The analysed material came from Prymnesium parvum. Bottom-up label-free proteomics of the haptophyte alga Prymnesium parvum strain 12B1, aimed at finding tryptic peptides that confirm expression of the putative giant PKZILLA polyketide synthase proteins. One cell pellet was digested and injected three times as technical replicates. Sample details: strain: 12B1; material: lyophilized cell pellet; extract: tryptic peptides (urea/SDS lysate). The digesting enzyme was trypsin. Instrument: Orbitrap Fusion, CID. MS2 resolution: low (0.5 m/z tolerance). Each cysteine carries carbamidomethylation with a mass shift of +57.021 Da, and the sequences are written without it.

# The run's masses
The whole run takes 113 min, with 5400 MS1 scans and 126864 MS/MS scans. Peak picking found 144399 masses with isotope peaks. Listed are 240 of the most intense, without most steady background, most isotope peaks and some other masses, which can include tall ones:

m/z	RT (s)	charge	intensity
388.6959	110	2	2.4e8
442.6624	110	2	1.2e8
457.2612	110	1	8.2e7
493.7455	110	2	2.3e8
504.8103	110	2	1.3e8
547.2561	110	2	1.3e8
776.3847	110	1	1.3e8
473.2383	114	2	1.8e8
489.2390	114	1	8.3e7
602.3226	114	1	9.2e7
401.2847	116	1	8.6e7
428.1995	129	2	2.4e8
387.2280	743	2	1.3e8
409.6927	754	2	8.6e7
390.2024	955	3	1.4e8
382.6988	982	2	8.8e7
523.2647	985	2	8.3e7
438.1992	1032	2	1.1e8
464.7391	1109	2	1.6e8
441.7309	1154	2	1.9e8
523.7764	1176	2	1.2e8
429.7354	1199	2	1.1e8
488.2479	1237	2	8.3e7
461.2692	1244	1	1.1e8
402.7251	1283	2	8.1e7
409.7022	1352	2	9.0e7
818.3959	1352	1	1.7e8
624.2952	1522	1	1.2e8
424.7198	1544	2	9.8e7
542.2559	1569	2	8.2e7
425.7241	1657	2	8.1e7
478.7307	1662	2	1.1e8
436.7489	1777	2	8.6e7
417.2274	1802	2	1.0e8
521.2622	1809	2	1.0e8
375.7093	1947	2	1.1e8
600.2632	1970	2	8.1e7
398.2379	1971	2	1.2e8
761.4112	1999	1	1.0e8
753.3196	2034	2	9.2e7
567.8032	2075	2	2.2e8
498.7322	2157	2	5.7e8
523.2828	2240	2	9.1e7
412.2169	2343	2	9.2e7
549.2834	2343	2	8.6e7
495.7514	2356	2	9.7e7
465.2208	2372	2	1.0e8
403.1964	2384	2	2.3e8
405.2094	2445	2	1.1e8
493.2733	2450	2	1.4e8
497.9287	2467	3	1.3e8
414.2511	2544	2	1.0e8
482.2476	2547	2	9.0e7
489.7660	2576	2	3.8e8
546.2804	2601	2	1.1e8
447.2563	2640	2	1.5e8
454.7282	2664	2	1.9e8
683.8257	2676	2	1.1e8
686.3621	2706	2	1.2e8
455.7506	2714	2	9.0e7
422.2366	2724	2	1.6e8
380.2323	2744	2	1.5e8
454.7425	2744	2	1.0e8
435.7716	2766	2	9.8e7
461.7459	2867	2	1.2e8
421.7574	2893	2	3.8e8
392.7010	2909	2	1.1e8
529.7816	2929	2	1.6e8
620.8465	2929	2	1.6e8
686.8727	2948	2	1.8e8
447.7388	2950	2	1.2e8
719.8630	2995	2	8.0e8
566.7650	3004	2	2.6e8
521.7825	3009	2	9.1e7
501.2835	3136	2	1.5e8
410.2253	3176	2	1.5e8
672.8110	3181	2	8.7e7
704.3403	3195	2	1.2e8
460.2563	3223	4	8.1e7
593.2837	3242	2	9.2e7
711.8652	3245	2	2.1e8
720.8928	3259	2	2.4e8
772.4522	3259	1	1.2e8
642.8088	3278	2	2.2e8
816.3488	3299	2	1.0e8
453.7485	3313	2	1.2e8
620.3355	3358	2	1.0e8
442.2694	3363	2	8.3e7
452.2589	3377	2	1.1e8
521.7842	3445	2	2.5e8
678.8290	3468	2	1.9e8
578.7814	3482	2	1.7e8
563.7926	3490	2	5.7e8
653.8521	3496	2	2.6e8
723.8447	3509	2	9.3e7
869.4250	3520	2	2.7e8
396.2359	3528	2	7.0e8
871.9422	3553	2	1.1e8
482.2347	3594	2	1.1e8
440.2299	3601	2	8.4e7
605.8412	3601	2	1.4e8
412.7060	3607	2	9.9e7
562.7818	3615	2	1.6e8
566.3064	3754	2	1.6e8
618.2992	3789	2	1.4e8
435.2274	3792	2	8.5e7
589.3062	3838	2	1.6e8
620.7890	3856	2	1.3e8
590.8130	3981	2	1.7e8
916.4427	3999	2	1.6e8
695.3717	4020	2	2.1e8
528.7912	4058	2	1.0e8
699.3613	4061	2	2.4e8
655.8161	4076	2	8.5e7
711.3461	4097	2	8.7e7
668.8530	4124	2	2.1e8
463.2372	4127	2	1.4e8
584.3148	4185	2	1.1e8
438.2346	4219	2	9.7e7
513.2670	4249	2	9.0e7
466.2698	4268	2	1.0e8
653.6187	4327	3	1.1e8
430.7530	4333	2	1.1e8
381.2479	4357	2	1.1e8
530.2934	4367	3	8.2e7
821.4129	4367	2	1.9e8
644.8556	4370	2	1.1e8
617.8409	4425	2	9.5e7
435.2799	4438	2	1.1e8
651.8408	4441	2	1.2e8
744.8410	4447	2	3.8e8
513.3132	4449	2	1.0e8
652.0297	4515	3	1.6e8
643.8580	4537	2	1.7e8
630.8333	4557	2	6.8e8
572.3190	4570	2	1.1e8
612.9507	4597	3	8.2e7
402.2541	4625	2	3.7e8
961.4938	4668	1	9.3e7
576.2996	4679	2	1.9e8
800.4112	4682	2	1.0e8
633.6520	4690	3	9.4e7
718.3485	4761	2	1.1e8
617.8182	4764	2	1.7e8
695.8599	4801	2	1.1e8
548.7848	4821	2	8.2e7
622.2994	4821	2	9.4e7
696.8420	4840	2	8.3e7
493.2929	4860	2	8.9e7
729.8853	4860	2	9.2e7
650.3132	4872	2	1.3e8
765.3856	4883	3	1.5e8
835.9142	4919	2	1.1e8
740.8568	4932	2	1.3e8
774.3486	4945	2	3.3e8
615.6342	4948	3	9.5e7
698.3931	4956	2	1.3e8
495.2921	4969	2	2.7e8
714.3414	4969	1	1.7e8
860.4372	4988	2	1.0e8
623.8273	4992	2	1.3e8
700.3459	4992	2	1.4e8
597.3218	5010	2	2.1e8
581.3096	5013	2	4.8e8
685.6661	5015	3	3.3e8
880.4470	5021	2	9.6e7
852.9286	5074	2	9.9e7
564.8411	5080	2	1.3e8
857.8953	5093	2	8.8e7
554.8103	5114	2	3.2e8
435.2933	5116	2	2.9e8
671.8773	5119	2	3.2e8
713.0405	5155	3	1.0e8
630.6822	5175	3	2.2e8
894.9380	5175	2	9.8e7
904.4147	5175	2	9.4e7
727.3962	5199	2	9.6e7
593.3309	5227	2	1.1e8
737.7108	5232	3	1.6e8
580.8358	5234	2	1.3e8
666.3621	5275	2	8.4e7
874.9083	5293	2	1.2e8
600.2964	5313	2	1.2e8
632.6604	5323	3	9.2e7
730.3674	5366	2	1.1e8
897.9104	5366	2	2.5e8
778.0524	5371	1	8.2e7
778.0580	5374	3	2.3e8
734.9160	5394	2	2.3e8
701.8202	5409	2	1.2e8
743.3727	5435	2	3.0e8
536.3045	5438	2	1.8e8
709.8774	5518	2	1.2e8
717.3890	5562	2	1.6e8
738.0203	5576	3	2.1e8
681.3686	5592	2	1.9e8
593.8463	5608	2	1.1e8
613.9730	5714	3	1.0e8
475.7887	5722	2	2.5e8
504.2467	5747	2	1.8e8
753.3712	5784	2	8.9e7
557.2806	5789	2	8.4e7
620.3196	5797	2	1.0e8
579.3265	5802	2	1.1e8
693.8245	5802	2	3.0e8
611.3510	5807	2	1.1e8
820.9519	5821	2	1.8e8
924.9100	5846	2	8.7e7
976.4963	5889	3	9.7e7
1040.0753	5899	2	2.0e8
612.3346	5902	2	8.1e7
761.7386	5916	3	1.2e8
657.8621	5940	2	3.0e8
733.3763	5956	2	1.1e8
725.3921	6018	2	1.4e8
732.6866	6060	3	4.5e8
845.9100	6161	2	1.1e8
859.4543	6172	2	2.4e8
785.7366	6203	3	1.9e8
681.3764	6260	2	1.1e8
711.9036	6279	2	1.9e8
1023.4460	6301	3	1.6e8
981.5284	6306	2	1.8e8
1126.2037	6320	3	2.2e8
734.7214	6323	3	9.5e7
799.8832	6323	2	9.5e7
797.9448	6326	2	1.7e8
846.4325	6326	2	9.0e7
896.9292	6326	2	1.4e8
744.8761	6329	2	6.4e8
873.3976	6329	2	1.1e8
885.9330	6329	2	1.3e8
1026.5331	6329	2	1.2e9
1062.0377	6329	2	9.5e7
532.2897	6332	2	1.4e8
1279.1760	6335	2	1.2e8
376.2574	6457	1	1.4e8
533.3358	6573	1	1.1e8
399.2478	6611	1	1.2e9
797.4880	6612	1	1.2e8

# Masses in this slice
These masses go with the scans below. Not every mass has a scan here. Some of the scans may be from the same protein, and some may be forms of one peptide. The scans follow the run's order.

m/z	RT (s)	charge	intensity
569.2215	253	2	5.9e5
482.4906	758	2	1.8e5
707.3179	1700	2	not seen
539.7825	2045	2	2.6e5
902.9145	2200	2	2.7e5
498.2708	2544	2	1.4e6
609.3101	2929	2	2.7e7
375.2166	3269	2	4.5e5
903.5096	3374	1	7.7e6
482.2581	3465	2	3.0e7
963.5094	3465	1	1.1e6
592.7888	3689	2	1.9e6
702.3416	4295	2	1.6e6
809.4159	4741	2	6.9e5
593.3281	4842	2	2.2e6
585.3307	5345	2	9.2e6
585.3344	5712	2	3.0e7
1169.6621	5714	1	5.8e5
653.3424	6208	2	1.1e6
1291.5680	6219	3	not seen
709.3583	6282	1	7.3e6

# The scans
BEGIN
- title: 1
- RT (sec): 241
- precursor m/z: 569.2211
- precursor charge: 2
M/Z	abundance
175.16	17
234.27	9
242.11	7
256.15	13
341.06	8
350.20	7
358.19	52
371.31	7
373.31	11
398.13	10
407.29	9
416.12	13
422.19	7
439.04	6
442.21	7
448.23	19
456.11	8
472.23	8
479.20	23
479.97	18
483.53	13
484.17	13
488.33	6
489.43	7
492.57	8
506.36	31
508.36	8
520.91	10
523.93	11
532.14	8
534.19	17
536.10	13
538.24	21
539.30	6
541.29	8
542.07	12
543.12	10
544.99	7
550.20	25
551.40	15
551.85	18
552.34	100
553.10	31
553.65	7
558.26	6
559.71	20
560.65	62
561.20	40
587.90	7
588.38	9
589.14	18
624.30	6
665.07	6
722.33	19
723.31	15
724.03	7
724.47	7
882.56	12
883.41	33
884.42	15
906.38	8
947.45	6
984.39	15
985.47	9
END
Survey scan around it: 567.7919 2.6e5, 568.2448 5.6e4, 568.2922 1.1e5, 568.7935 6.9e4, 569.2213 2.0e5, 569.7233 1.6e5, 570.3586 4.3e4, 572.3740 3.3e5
Explained peaks:
| m/z | ion |
|---|---|
| 175.16 | y1 +R |
| 422.19 | y3 +CS |
| 479.20 | y4 +G |
| 550.20 | y5 +A |
| 722.33 | y7 +GD |
| 256.15 | b3 +GPT |
| 416.12 | b4 +C |
| 398.13 | b4-H2O |
| 560.65 | precursor-H2O^2+ |
| 561.20 | precursor-NH3^2+ |
Putative IDs:
1. GPTCGDAGCSR (confidence 99%)
Protein: 60S ribosomal protein L34 (AB1Y20_004793, A0AB34J077)

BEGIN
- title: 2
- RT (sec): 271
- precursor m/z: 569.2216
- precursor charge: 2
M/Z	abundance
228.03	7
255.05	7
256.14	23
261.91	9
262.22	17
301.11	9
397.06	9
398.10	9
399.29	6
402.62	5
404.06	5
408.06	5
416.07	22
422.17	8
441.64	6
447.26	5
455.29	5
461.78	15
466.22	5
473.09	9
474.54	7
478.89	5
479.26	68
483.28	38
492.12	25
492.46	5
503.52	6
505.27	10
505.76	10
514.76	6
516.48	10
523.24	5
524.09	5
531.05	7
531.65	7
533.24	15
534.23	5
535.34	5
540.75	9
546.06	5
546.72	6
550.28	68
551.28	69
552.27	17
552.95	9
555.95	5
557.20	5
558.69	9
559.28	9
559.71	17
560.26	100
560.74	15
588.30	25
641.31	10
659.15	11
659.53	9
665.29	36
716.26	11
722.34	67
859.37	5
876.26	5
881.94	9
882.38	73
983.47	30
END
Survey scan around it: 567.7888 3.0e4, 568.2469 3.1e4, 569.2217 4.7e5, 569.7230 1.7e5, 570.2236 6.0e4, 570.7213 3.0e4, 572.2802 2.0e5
The same precursor as scan 1. The peaks in common include that scan's b3, b4, y3, y4, y5 and y7.
Explained peaks:
| m/z | ion |
|---|---|
| 262.22 | y2 +SR |
| 422.17 | y3 +C |
| 479.26 | y4 +G |
| 550.28 | y5 +A |
| 665.29 | y6 +D |
| 722.34 | y7 +G |
| 882.38 | y8 +C |
| 983.47 | y9 +T |
| 540.75 | y10^2+ +P |
| 256.14 | b3 +GPT |
| 416.07 | b4 +C |
| 473.09 | b5 +G |
| 588.30 | b6 +D |
| 659.15 | b7 +A |
| 716.26 | b8 +G |
| 876.26 | b9 +C |
| 533.24 | y5-NH3 |
| 398.10 | b4-H2O |
| 455.29 | b5-H2O |
| 641.31 | b7-H2O |
| 560.26 | precursor-H2O^2+ |
| 534.23 | y5-NH3 M+1 |
Putative IDs:
1. GPTCGDAGCSR (confidence 99%)
Protein: 60S ribosomal protein L34 (AB1Y20_004793, A0AB34J077)

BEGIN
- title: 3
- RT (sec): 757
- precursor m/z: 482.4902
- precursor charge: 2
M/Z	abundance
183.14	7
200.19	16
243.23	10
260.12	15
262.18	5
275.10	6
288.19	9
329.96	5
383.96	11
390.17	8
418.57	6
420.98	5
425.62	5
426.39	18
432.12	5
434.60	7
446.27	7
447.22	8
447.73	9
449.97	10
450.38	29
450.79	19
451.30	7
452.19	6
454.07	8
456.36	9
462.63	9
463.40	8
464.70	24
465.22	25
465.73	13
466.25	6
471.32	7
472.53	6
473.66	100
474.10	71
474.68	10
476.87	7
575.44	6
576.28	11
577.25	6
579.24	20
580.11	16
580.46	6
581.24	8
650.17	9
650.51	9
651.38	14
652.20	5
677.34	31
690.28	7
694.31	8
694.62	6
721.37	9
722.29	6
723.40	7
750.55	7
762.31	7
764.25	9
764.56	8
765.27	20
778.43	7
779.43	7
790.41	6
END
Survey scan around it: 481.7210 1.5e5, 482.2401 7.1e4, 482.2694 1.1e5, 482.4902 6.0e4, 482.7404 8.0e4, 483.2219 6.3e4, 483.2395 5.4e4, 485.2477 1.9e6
Explained peaks: no ion series assigned
Putative IDs: unidentified

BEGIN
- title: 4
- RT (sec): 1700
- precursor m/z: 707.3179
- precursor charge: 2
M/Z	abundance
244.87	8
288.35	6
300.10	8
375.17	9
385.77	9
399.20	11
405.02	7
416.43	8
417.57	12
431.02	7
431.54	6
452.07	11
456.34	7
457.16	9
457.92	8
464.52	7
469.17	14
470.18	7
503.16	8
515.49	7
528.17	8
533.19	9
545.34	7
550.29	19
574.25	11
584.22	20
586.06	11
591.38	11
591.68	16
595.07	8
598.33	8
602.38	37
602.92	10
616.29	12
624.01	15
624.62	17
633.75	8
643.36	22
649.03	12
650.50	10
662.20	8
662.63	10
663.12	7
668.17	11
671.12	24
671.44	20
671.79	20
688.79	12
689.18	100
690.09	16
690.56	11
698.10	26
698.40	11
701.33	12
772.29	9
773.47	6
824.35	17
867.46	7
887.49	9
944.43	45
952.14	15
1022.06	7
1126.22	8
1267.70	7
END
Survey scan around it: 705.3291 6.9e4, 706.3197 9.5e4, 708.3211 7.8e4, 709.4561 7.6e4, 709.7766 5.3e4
Explained peaks:
| m/z | ion |
|---|---|
| 288.35 | y2 +LR |
| 545.34 | y5 +GAE |
| 602.38 | y6 +G |
| 887.49 | y11 |
| 944.43 | y12 +G |
| 671.79 | y16^2+ |
| 399.20 | b4 |
| 584.22 | b7 +AGG |
| 1126.22 | b15 |
| 528.17 | y5-NH3 |
| 452.07 | b5-H2O |
Putative IDs:
1. APDDAGGGGGGGGAELR (confidence 99%)
Protein: SUN domain-containing protein (AB1Y20_017650, A0AB34JNA6)

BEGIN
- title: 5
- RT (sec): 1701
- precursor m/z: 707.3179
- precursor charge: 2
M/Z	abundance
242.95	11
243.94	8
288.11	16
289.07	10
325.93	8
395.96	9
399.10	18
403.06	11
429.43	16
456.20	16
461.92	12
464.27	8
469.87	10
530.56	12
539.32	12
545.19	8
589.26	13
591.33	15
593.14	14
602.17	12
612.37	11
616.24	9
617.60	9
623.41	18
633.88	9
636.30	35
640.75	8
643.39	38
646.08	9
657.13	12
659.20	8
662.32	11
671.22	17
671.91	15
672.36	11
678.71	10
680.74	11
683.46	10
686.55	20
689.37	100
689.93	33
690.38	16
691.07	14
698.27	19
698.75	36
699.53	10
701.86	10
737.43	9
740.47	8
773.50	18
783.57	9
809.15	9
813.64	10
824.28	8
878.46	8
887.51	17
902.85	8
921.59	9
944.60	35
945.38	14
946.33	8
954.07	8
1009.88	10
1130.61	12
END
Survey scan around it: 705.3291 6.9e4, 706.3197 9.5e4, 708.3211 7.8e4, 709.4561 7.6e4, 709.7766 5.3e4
Same precursor as scan 4 and at about the same time. Recurring here: that scan's b4, y2, y5, y6, y11, y12 and y16^2+.
Explained peaks:
| m/z | ion |
|---|---|
| 288.11 | y2 +LR |
| 545.19 | y5 +GAE |
| 602.17 | y6 +G |
| 659.20 | y7 +G |
| 773.50 | y9 +GG |
| 887.51 | y11 +GG |
| 944.60 | y12 +G |
| 1130.61 | y14 +DA |
| 671.91 | y16^2+ +PD |
| 399.10 | b4 |
| 623.41 | y15^2+ or b8-H2O |
| 698.75 | precursor-H2O^2+ |
Putative IDs:
1. APDDAGGGGGGGGAELR (confidence 99%)
Protein: SUN domain-containing protein (AB1Y20_017650, A0AB34JNA6)

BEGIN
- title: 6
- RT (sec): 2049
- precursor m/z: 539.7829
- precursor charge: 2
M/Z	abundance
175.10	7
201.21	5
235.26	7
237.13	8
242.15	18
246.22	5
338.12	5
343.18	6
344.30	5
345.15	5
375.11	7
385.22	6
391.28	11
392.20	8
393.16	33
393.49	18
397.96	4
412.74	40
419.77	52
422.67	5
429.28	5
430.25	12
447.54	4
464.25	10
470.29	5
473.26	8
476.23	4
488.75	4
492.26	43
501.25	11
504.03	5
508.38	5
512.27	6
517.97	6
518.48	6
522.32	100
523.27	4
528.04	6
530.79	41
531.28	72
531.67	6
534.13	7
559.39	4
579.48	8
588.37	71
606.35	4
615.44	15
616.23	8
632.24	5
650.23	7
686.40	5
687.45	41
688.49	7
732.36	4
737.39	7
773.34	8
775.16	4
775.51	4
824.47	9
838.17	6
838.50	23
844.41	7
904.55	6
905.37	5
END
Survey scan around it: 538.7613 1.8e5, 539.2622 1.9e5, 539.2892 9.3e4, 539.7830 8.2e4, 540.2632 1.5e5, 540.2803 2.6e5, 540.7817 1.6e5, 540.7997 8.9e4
Explained peaks:
| m/z | ion |
|---|---|
| 175.10 | y1 +R |
| 246.22 | y2 +A |
| 345.15 | y3 +V |
| 473.26 | y4 +Q |
| 615.44 | y6 +AA |
| 686.40 | y7 +A |
| 773.34 | y8 +S |
| 844.41 | y9 +A |
| 235.26 | b2 +AY |
| 393.16 | b4 +AS |
| 464.25 | b5 +A |
| 606.35 | b7 +AA |
| 904.55 | b10 +QVA |
| 375.11 | b4-H2O |
| 588.37 | b7-H2O |
| 531.28 | precursor-H2O^2+ |
Putative IDs:
1. AYASAAAQVAR (confidence 99%)
Protein: Proteasome adapter and scaffold protein ECM29 HEAT-repeat domain-containing protein (AB1Y20_009236, A0AB34K551)

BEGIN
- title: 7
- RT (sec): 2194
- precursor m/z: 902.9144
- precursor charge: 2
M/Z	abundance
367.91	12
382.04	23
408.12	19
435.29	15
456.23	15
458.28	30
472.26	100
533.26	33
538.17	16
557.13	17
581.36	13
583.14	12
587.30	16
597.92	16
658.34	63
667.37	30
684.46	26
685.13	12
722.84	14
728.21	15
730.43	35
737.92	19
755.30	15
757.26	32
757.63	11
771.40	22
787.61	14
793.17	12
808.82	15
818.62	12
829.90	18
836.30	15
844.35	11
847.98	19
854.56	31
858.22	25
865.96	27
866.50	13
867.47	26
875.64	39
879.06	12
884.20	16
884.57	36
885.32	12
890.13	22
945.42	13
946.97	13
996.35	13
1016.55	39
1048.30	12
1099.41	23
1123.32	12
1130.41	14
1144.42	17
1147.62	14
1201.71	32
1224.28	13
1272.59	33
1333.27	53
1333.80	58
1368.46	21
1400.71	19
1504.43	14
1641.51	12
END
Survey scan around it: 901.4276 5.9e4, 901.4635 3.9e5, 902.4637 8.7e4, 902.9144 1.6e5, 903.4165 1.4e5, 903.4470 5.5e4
Explained peaks:
| m/z | ion |
|---|---|
| 472.26 | y4 |
| 658.34 | y6 +AD |
| 757.26 | y7 +V |
| 858.22 | y8 +T |
| 945.42 | y9 +S |
| 1016.55 | y10 +A |
| 1144.42 | y11 +Q |
| 1201.71 | y12 +G |
| 1272.59 | y13 +A |
| 1400.71 | y14 +Q |
| 533.26 | b5 |
| 1048.30 | b11 |
| 1147.62 | b12 +V |
| 1333.80 | b14 +AD |
| 771.40 | b8-H2O |
| 1130.41 | b12-NH3 |
| 587.30 | y5 or b6-NH3 |
Putative IDs:
1. TTDSQAGQASTVADPEAR (confidence 99%)
Protein: HECT domain-containing protein (AB1Y20_020755, A0AB34JUI4)

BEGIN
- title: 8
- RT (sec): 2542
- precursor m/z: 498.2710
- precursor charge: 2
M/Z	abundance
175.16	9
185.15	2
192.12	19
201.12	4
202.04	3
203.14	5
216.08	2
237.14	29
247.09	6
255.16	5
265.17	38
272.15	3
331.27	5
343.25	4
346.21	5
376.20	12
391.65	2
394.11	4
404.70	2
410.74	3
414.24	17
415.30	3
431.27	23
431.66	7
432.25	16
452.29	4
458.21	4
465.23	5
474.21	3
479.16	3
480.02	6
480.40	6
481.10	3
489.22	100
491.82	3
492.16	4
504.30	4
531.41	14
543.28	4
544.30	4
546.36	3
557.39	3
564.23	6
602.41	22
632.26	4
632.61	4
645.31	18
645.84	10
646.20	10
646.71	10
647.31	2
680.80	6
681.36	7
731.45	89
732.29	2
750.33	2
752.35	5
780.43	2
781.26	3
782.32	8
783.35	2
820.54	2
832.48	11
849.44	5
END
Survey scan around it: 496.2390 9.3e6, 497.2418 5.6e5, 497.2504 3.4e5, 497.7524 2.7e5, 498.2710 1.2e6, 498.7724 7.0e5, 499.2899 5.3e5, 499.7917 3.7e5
Explained peaks:
| m/z | ion |
|---|---|
| 331.27 | y3 +AIK |
| 432.25 | y4 +T |
| 531.41 | y5 +V |
| 602.41 | y6 +A |
| 731.45 | y7 +E |
| 832.48 | y8 +T |
| 265.17 | b2 +YT |
| 394.11 | b3 +E |
| 465.23 | b4 +A |
| 564.23 | b5 +V |
| 849.44 | b8 +TAI |
| 414.24 | y4-H2O |
| 247.09 | b2-H2O |
| 376.20 | b3-H2O |
| 546.36 | b5-H2O |
| 237.14 | a2 |
| 489.22 | precursor-H2O^2+ |
| 732.29 | y7 M+1 |
Putative IDs:
1. YTEAVTAIK (confidence 99%)
Protein: Cathepsin X (AB1Y20_023508, A0AB34JGK4)

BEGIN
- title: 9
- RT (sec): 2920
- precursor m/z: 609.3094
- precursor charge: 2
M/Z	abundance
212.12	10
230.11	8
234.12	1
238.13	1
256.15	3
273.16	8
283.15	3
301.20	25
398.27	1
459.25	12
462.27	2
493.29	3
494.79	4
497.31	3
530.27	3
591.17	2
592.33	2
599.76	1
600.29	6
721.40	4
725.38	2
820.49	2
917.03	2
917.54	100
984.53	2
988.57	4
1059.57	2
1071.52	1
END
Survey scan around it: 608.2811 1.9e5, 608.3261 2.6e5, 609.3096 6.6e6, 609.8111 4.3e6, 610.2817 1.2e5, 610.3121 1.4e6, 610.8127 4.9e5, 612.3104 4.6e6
Explained peaks:
| m/z | ion |
|---|---|
| 493.29 | y4 |
| 721.40 | y6 +ID |
| 917.54 | y8 +PV |
| 459.25 | y8^2+ |
| 988.57 | y9 +A |
| 494.79 | y9^2+ |
| 1059.57 | y10 +A |
| 530.27 | y10^2+ |
| 230.11 | b3 +ASA |
| 301.20 | b4 +A |
| 398.27 | b5 +P |
| 497.31 | b6 +V |
| 725.38 | b8 +ID |
| 984.53 | b10 +CV |
| 1071.52 | b11 +S |
| 591.17 | y5-NH3 |
| 212.12 | b3-H2O |
| 283.15 | b4-H2O |
| 273.16 | a4 |
| 600.29 | precursor-H2O^2+ |
Putative IDs:
1. ASAAPVIDCVSK (confidence 99%)
Protein: Large ribosomal subunit protein uL15/eL18 domain-containing protein (AB1Y20_011636, A0AB34IIM4)

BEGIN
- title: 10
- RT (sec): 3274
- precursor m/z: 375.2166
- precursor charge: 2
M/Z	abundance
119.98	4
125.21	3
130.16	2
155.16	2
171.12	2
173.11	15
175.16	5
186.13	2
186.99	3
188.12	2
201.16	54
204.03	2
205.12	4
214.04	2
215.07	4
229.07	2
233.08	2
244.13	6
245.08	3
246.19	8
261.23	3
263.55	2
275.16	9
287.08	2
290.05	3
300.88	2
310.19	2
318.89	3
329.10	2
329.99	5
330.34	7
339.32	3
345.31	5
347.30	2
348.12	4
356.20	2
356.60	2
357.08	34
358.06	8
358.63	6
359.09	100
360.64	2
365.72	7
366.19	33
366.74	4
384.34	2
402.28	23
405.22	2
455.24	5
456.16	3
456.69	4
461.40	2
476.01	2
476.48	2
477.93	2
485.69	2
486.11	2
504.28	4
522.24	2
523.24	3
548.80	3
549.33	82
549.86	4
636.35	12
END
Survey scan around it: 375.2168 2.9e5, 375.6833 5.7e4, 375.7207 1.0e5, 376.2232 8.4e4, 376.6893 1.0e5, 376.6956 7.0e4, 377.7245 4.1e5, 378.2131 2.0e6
Explained peaks:
| m/z | ion |
|---|---|
| 175.16 | y1 +R |
| 246.19 | y2 +A |
| 345.31 | y3 +V |
| 402.28 | y4 +G |
| 549.33 | y5 +F |
| 275.16 | y5^2+ |
| 636.35 | y6 +S |
| 201.16 | b2 +LS |
| 405.22 | b4 +FG |
| 504.28 | b5 +V |
| 173.11 | a2 |
| 366.19 | precursor-H2O^2+ |
Putative IDs:
1. LSFGVAR (confidence 95%)
Protein: PX domain-containing protein (AB1Y20_016460, A0AB34IF84)

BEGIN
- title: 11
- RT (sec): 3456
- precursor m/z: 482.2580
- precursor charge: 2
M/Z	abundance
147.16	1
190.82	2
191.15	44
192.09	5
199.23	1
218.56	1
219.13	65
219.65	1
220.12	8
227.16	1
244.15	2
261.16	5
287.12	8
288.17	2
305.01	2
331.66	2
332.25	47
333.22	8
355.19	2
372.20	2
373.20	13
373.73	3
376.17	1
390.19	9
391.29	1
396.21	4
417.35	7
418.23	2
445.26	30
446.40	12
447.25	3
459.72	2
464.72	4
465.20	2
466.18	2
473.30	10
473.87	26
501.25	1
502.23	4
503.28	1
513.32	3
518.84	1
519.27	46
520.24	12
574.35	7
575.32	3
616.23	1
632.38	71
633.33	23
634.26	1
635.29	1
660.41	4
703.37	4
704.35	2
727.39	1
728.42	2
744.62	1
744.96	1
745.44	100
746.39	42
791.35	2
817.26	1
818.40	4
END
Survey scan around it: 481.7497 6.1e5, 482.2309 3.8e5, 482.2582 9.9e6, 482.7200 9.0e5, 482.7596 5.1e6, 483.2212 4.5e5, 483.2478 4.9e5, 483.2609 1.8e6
Explained peaks:
| m/z | ion |
|---|---|
| 261.16 | y2 +NK |
| 390.19 | y3 +E |
| 519.27 | y4 +E |
| 632.38 | y5 +I |
| 745.44 | y6 +L |
| 219.13 | b2 +AF |
| 332.25 | b3 +L |
| 445.26 | b4 +I |
| 574.35 | b5 +E |
| 703.37 | b6 +E |
| 372.20 | y3-H2O |
| 502.23 | y4-NH3 |
| 191.15 | a2 |
| 417.35 | a4 |
| 373.20 | y3-NH3 or y6^2+ |
| 473.30 | precursor-H2O^2+ |
| 391.29 | y3 M+1 |
| 446.40 | b4 M+1 |
| 503.28 | y4-NH3 M+1 |
| 520.24 | y4 M+1 |
| 575.32 | b5 M+1 |
| 633.33 | y5 M+1 |
| 704.35 | b6 M+1 |
| 746.39 | y6 M+1 |
Putative IDs:
1. AFLIEENK (confidence 99%)
Protein: 60S ribosomal protein L34 (AB1Y20_004793, A0AB34J077)

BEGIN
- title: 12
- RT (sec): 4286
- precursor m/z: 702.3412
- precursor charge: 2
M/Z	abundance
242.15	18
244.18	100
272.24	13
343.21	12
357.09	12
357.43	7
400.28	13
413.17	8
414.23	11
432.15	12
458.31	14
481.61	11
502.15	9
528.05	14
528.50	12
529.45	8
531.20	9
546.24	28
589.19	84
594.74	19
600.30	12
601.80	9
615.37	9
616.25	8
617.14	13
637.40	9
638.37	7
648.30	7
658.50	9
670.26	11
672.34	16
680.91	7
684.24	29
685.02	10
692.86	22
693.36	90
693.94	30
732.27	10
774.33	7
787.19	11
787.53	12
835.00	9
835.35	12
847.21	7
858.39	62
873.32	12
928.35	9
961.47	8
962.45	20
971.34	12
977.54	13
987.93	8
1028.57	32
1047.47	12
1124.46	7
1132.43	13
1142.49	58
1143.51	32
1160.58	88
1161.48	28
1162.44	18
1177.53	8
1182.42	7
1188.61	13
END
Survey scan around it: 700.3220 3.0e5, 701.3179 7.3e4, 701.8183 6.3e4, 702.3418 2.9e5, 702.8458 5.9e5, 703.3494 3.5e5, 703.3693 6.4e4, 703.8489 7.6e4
Explained peaks:
| m/z | ion |
|---|---|
| 244.18 | y2 +PK |
| 357.43 | y3 +I |
| 458.31 | y4 +T |
| 672.34 | y6 +DV |
| 787.53 | y7 +D |
| 858.39 | y8 +A |
| 1028.57 | y10 +GL |
| 1188.61 | y11 +C |
| 546.24 | b5 |
| 617.14 | b6 +A |
| 732.27 | b7 +D |
| 847.21 | b8 +D |
| 1047.47 | b10 +VT |
| 1160.58 | b11 +I |
| 600.30 | b6-NH3 |
| 928.35 | b9-H2O |
| 1142.49 | b11-H2O |
| 693.36 | precursor-H2O^2+ |
| 1143.51 | b11-H2O M+1 |
| 1161.48 | b11 M+1 |
Putative IDs:
1. NTCGLADDVTIPK (confidence 99%)
Protein: Cathepsin X (AB1Y20_023508, A0AB34JGK4)

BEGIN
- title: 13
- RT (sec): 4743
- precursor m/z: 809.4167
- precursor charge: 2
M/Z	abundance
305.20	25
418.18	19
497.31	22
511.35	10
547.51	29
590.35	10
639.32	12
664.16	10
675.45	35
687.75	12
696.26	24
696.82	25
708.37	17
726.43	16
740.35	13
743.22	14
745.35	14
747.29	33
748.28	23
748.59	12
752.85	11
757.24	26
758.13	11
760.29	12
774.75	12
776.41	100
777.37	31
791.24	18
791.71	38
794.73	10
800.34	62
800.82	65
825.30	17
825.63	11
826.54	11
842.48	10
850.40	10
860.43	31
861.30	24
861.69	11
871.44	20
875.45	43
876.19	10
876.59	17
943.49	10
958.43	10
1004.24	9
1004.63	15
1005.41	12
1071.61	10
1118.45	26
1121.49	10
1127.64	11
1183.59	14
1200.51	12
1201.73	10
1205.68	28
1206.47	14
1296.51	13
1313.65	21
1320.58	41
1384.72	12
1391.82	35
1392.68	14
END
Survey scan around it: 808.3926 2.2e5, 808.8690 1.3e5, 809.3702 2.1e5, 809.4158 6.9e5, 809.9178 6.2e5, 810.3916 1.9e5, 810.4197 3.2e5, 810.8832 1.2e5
Explained peaks:
| m/z | ion |
|---|---|
| 305.20 | y3 +ASK |
| 418.18 | y4 +L |
| 547.51 | y5 +E |
| 675.45 | y6 +Q |
| 776.41 | y7 +T |
| 875.45 | y8 +V |
| 1004.63 | y9 +E |
| 1118.45 | y10 +N |
| 1205.68 | y11 +S |
| 1320.58 | y12 +D |
| 1391.82 | y13 +A |
| 752.85 | y14^2+ +L |
| 743.22 | b7 |
| 842.48 | b8 +V |
| 943.49 | b9 +T |
| 1071.61 | b10 +Q |
| 1200.51 | b11 +E |
| 1313.65 | b12 +L |
| 1384.72 | b13 +A |
| 825.30 | b8-NH3 |
| 1183.59 | b11-NH3 |
| 800.82 | precursor-H2O^2+ |
| 777.37 | y7 M+1 |
| 1392.68 | y13 M+1 |
Putative IDs:
1. LLADSNEVTQELASK (confidence 99%)
Protein: Proteasome adapter and scaffold protein ECM29 HEAT-repeat domain-containing protein (AB1Y20_009236, A0AB34K551)

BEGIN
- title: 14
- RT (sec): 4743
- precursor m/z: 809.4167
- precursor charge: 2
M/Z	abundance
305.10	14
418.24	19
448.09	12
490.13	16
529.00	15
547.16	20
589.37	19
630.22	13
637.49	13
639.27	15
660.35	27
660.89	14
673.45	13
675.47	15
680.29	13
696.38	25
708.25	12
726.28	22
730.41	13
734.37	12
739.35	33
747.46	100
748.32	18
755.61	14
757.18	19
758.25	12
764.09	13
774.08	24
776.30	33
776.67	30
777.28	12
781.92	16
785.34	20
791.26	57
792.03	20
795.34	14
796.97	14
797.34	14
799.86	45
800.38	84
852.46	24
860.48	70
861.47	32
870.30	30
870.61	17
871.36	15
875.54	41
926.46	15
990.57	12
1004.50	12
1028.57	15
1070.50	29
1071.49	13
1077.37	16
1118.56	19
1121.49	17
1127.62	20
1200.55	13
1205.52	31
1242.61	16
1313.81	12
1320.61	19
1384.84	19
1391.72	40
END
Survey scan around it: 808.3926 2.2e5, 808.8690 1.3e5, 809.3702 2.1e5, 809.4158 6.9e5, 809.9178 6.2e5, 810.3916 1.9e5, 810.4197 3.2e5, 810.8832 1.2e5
The same precursor as scan 13 and at about the same time. Recurring here: scan 13's y6, y7, y8, y9, y10, y11, y12 and y13.
Explained peaks:
| m/z | ion |
|---|---|
| 305.10 | y3 +ASK |
| 418.24 | y4 +L |
| 547.16 | y5 +E |
| 675.47 | y6 +Q |
| 776.30 | y7 +T |
| 875.54 | y8 +V |
| 1004.50 | y9 +E |
| 1118.56 | y10 +N |
| 1205.52 | y11 +S |
| 1320.61 | y12 +D |
| 660.89 | y12^2+ |
| 1391.72 | y13 +A |
| 696.38 | y13^2+ |
| 1200.55 | b11 |
| 1313.81 | b12 +L |
| 1384.84 | b13 +A |
| 726.28 | b7-NH3 |
| 926.46 | b9-NH3 |
| 800.38 | precursor-H2O^2+ |
Putative IDs:
1. LLADSNEVTQELASK (confidence 99%)
Protein: Proteasome adapter and scaffold protein ECM29 HEAT-repeat domain-containing protein (AB1Y20_009236, A0AB34K551)

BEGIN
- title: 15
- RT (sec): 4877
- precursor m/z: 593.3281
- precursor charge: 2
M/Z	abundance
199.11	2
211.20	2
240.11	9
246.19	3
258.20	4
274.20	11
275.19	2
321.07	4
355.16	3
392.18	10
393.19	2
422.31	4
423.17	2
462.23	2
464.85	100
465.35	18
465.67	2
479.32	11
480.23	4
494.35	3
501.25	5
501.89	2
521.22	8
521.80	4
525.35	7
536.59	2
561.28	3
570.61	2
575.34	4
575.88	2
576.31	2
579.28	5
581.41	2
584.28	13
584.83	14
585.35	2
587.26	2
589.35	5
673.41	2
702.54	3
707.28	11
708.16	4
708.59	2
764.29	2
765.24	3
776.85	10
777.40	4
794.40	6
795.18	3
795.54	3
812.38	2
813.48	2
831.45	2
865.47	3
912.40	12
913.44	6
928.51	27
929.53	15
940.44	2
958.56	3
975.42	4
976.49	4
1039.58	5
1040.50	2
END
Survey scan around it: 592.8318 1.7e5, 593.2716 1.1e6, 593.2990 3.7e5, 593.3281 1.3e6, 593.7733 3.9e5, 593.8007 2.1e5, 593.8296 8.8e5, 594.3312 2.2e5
Explained peaks:
| m/z | ion |
|---|---|
| 246.19 | y2 +VK |
| 589.35 | y5 +PM(ox)V |
| 702.54 | y6 +I |
| 928.51 | y8 +PE |
| 464.85 | y8^2+ |
| 521.22 | y9^2+ +L |
| 258.20 | b3 +GSL |
| 355.16 | b4 +P |
| 940.44 | b9 |
| 1039.58 | b10 +V |
| 240.11 | b3-H2O |
| 579.28 | b6-H2O |
| 584.28 | precursor-H2O^2+ |
| 929.53 | y8 M+1 |
| 1040.50 | b10 M+1 |
Putative IDs:
1. GSLPEIPM(ox)VVK (confidence 99%)
Protein: Large ribosomal subunit protein uL15/eL18 domain-containing protein (AB1Y20_011636, A0AB34IIM4)

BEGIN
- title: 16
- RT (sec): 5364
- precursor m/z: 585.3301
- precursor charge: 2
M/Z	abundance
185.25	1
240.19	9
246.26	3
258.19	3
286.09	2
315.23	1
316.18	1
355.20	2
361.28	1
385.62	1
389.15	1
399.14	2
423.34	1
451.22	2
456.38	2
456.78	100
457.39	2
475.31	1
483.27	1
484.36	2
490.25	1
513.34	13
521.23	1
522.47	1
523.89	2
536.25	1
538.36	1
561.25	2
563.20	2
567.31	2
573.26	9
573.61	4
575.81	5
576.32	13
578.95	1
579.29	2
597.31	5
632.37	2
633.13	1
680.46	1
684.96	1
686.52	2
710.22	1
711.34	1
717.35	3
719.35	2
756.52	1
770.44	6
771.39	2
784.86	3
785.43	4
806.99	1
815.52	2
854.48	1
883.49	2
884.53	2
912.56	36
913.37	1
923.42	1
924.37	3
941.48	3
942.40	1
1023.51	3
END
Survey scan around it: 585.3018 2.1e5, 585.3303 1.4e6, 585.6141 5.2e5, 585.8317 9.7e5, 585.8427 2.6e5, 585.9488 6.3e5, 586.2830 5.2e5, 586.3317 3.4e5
Relative to scan 15, this peptide measures about 16.00 Da lighter. Recurring here: that scan's b3 and y2. Shifted by that mass, divided by the ion's charge: that scan's b9 to 924.37, b10 to 1023.51, y5 to 573.26, y8 to 912.56, y8^2+ to 456.78.
Explained peaks:
| m/z | ion |
|---|---|
| 246.26 | y2 +VK |
| 573.26 | y5 +PMV |
| 815.52 | y7 +EI |
| 912.56 | y8 +P |
| 456.78 | y8^2+ |
| 513.34 | y9^2+ +L |
| 258.19 | b3 +GSL |
| 597.31 | b6 +PEI |
| 924.37 | b9 +PMV |
| 1023.51 | b10 +V |
| 240.19 | b3-H2O |
| 579.29 | b6-H2O |
| 576.32 | precursor-H2O^2+ |
| 913.37 | y8 M+1 |
Putative IDs:
1. GSLPEIPMVVK (confidence 99%)
Protein: Large ribosomal subunit protein uL15/eL18 domain-containing protein (AB1Y20_011636, A0AB34IIM4)

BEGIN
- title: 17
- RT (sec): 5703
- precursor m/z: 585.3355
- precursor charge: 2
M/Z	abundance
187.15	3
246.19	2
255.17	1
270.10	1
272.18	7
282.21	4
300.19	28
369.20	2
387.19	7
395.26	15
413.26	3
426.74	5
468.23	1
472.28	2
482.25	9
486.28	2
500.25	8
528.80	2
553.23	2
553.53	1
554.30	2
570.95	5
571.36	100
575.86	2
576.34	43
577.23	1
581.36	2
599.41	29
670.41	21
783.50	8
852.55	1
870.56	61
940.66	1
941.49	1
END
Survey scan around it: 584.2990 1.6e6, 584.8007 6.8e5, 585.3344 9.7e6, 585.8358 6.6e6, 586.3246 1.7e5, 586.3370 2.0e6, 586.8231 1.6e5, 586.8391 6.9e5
Explained peaks:
| m/z | ion |
|---|---|
| 246.19 | y2 +AR |
| 571.36 | y5 +PVE |
| 670.41 | y6 +V |
| 783.50 | y7 +L |
| 870.56 | y8 +S |
| 300.19 | b2 +LW |
| 387.19 | b3 +S |
| 500.25 | b4 +L |
| 599.41 | b5 +V |
| 554.30 | y5-NH3 |
| 852.55 | y8-H2O |
| 426.74 | y8-H2O^2+ |
| 282.21 | b2-H2O |
| 369.20 | b3-H2O |
| 482.25 | b4-H2O |
| 581.36 | b5-H2O |
| 272.18 | a2 |
| 576.34 | precursor-H2O^2+ |
Putative IDs:
1. LWSLVPVEAR (confidence 99%)
Protein: Large ribosomal subunit protein uL15/eL18 domain-containing protein (AB1Y20_011636, A0AB34IIM4)

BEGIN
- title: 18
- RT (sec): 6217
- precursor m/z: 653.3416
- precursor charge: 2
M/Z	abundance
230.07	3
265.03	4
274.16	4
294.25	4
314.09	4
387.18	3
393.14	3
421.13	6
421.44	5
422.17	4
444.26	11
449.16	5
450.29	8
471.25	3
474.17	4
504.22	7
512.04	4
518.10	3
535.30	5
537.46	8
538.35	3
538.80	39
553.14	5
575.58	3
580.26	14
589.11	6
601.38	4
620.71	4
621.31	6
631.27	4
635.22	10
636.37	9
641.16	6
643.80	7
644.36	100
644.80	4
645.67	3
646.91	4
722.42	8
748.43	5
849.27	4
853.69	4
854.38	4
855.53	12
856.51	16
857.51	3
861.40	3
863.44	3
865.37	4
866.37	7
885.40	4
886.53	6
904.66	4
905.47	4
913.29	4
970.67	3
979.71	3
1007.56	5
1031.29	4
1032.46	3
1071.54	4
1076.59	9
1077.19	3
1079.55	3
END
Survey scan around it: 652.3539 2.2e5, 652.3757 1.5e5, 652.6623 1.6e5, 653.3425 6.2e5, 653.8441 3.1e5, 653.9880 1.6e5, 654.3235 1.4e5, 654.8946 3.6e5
Explained peaks:
| m/z | ion |
|---|---|
| 294.25 | y2 +FK |
| 537.46 | y4 +GW |
| 866.37 | y7 +LTD |
| 1076.59 | y9 +PL |
| 538.80 | y9^2+ |
| 230.07 | b3 +AGT |
| 635.22 | y5-NH3 |
| 580.26 | y10-H2O^2+ |
| 535.30 | b6-H2O |
| 644.36 | precursor-H2O^2+ |
| 538.35 | y4 M+1 |
Putative IDs:
1. AGTPLLTDGWFK (confidence 99%)
Protein: Delta(24(24(1)))-sterol reductase (AB1Y20_011163, A0AB34IMC7)

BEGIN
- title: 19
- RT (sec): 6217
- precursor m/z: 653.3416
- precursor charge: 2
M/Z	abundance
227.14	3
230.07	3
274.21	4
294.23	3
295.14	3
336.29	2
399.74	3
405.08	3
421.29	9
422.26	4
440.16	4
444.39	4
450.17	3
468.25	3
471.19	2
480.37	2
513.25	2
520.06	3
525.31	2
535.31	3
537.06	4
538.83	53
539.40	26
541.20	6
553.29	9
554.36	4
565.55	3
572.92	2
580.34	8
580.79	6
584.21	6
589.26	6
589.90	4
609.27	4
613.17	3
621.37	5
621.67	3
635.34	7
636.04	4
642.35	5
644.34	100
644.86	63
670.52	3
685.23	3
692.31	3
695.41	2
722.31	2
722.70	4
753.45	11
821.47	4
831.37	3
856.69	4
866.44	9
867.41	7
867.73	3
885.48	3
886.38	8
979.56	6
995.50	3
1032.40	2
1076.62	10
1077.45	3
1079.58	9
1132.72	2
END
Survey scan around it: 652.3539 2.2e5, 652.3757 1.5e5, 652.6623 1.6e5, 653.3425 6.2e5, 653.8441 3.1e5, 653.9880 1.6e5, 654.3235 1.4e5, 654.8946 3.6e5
The same precursor as scan 18 and at about the same time. The peaks in common include that scan's b3, y2, y7, y9 and y9^2+.
Explained peaks:
| m/z | ion |
|---|---|
| 294.23 | y2 +FK |
| 480.37 | y3 +W |
| 753.45 | y6 +TDG |
| 866.44 | y7 +L |
| 979.56 | y8 +L |
| 1076.62 | y9 +P |
| 538.83 | y9^2+ |
| 230.07 | b3 +AGT |
| 553.29 | b6 +PLL |
| 635.34 | y5-NH3 |
| 535.31 | b6-H2O |
| 644.34 | precursor-H2O^2+ |
| 554.36 | b6 M+1 |
| 1077.45 | y9 M+1 |
Putative IDs:
1. AGTPLLTDGWFK (confidence 99%)
Protein: Delta(24(24(1)))-sterol reductase (AB1Y20_011163, A0AB34IMC7)

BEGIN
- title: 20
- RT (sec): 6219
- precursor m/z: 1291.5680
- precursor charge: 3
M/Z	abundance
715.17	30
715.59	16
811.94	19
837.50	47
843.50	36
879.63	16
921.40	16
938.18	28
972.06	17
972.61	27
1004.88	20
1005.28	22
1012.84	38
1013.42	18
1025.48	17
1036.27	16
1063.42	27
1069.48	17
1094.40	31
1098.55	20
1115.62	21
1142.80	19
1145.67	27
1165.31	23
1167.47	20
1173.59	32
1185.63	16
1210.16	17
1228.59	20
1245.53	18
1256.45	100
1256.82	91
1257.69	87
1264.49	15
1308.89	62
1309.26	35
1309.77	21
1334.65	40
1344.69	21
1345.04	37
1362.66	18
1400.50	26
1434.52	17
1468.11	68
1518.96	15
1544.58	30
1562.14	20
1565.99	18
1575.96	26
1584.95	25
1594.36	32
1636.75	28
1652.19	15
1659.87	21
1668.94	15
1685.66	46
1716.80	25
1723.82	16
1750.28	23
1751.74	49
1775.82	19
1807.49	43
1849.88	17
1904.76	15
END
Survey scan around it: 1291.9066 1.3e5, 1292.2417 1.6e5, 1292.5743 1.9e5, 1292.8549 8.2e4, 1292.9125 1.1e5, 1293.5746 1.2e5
Explained peaks:
| m/z | ion |
|---|---|
| 715.17 | y5 |
| 843.50 | y7 +GA |
| 972.61 | y8 +E |
| 1334.65 | y12 |
| 811.94 | y14^2+ +CQ |
| 1012.84 | y18^2+ |
| 1094.40 | y19^2+ +Y |
| 1173.59 | y21^2+ +GT |
| 1308.89 | y24^2+ +PSS |
| 1345.04 | y25^2+ +A |
| 1468.11 | y27^2+ +SC |
| 1518.96 | y28^2+ +T |
| 1751.74 | y32^2+ |
| 837.50 | b8 |
| 1025.48 | b10 +TS |
| 1185.63 | b11 +C |
| 1256.45 | b12 +A |
| 1685.66 | b17 |
| 1400.50 | b27^2+ |
| 1544.58 | b30^2+ +TEG |
| 921.40 | b9-NH3 |
| 1167.47 | b11-H2O |
| 1652.19 | b32-H2O^2+ |
| 1716.80 | b33-H2O^2+ |
| 1228.59 | a12 |
| 1807.49 | b34^2+ or y16 |
Putative IDs:
1. IGLSPQQITSCAPSSGTYGCQGCQGGFTEGAYEYIK (confidence 90%)
Protein: Cathepsin X (AB1Y20_023508, A0AB34JGK4)

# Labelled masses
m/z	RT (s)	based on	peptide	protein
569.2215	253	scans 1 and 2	GPTCGDAGCSR	60S ribosomal protein L34 (A0AB34J077)
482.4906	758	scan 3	no label	-
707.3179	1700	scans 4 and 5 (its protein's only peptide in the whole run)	APDDAGGGGGGGGAELR	SUN domain-containing protein (A0AB34JNA6) (rests on one peptide)
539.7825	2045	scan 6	AYASAAAQVAR	Proteasome adapter and scaffold protein ECM29 HEAT-repeat domain-containing protein (A0AB34K551)
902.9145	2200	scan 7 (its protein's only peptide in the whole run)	TTDSQAGQASTVADPEAR	HECT domain-containing protein (A0AB34JUI4) (rests on one peptide)
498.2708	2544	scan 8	YTEAVTAIK	Cathepsin X (A0AB34JGK4)
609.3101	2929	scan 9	ASAAPVIDCVSK	Large ribosomal subunit protein uL15/eL18 domain-containing protein (A0AB34IIM4)
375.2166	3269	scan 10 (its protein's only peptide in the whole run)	LSFGVAR	PX domain-containing protein (A0AB34IF84) (rests on one peptide)
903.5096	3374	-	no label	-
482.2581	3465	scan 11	AFLIEENK	60S ribosomal protein L34 (A0AB34J077)
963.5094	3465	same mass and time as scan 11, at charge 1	AFLIEENK	60S ribosomal protein L34 (A0AB34J077)
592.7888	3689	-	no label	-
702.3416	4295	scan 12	NTCGLADDVTIPK	Cathepsin X (A0AB34JGK4)
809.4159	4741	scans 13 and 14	LLADSNEVTQELASK	Proteasome adapter and scaffold protein ECM29 HEAT-repeat domain-containing protein (A0AB34K551)
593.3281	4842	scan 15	GSLPEIPM(ox)VVK	Large ribosomal subunit protein uL15/eL18 domain-containing protein (A0AB34IIM4)
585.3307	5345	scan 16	GSLPEIPMVVK	Large ribosomal subunit protein uL15/eL18 domain-containing protein (A0AB34IIM4)
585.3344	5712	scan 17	LWSLVPVEAR	Large ribosomal subunit protein uL15/eL18 domain-containing protein (A0AB34IIM4)
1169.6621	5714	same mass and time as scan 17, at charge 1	LWSLVPVEAR	Large ribosomal subunit protein uL15/eL18 domain-containing protein (A0AB34IIM4)
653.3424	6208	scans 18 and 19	AGTPLLTDGWFK	Delta(24(24(1)))-sterol reductase (A0AB34IMC7)
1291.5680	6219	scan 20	IGLSPQQITSCAPSSGTYGCQGCQGGFTEGAYEYIK	Cathepsin X (A0AB34JGK4)
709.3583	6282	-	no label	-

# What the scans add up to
- Scans 1, 2 and 11: 2 peptides of 60S ribosomal protein L34 (AB1Y20_004793, A0AB34J077). These scans cover residues 41-51 and 94-101 of its 120 residues.
- Scans 6, 13 and 14: 2 peptides of Proteasome adapter and scaffold protein ECM29 HEAT-repeat domain-containing protein (AB1Y20_009236, A0AB34K551). These scans cover residues 496-510 and 909-919 of its 1121 residues.
- Scans 8, 12 and 20: 3 peptides of Cathepsin X (AB1Y20_023508, A0AB34JGK4). These scans cover residues 126-134, 165-200 and 352-364 of its 393 residues.
- Scans 9, 15, 16 and 17: 3 peptides of Large ribosomal subunit protein uL15/eL18 domain-containing protein (AB1Y20_011636, A0AB34IIM4). These scans cover residues 81-90, 95-106 and 115-125 of its 148 residues.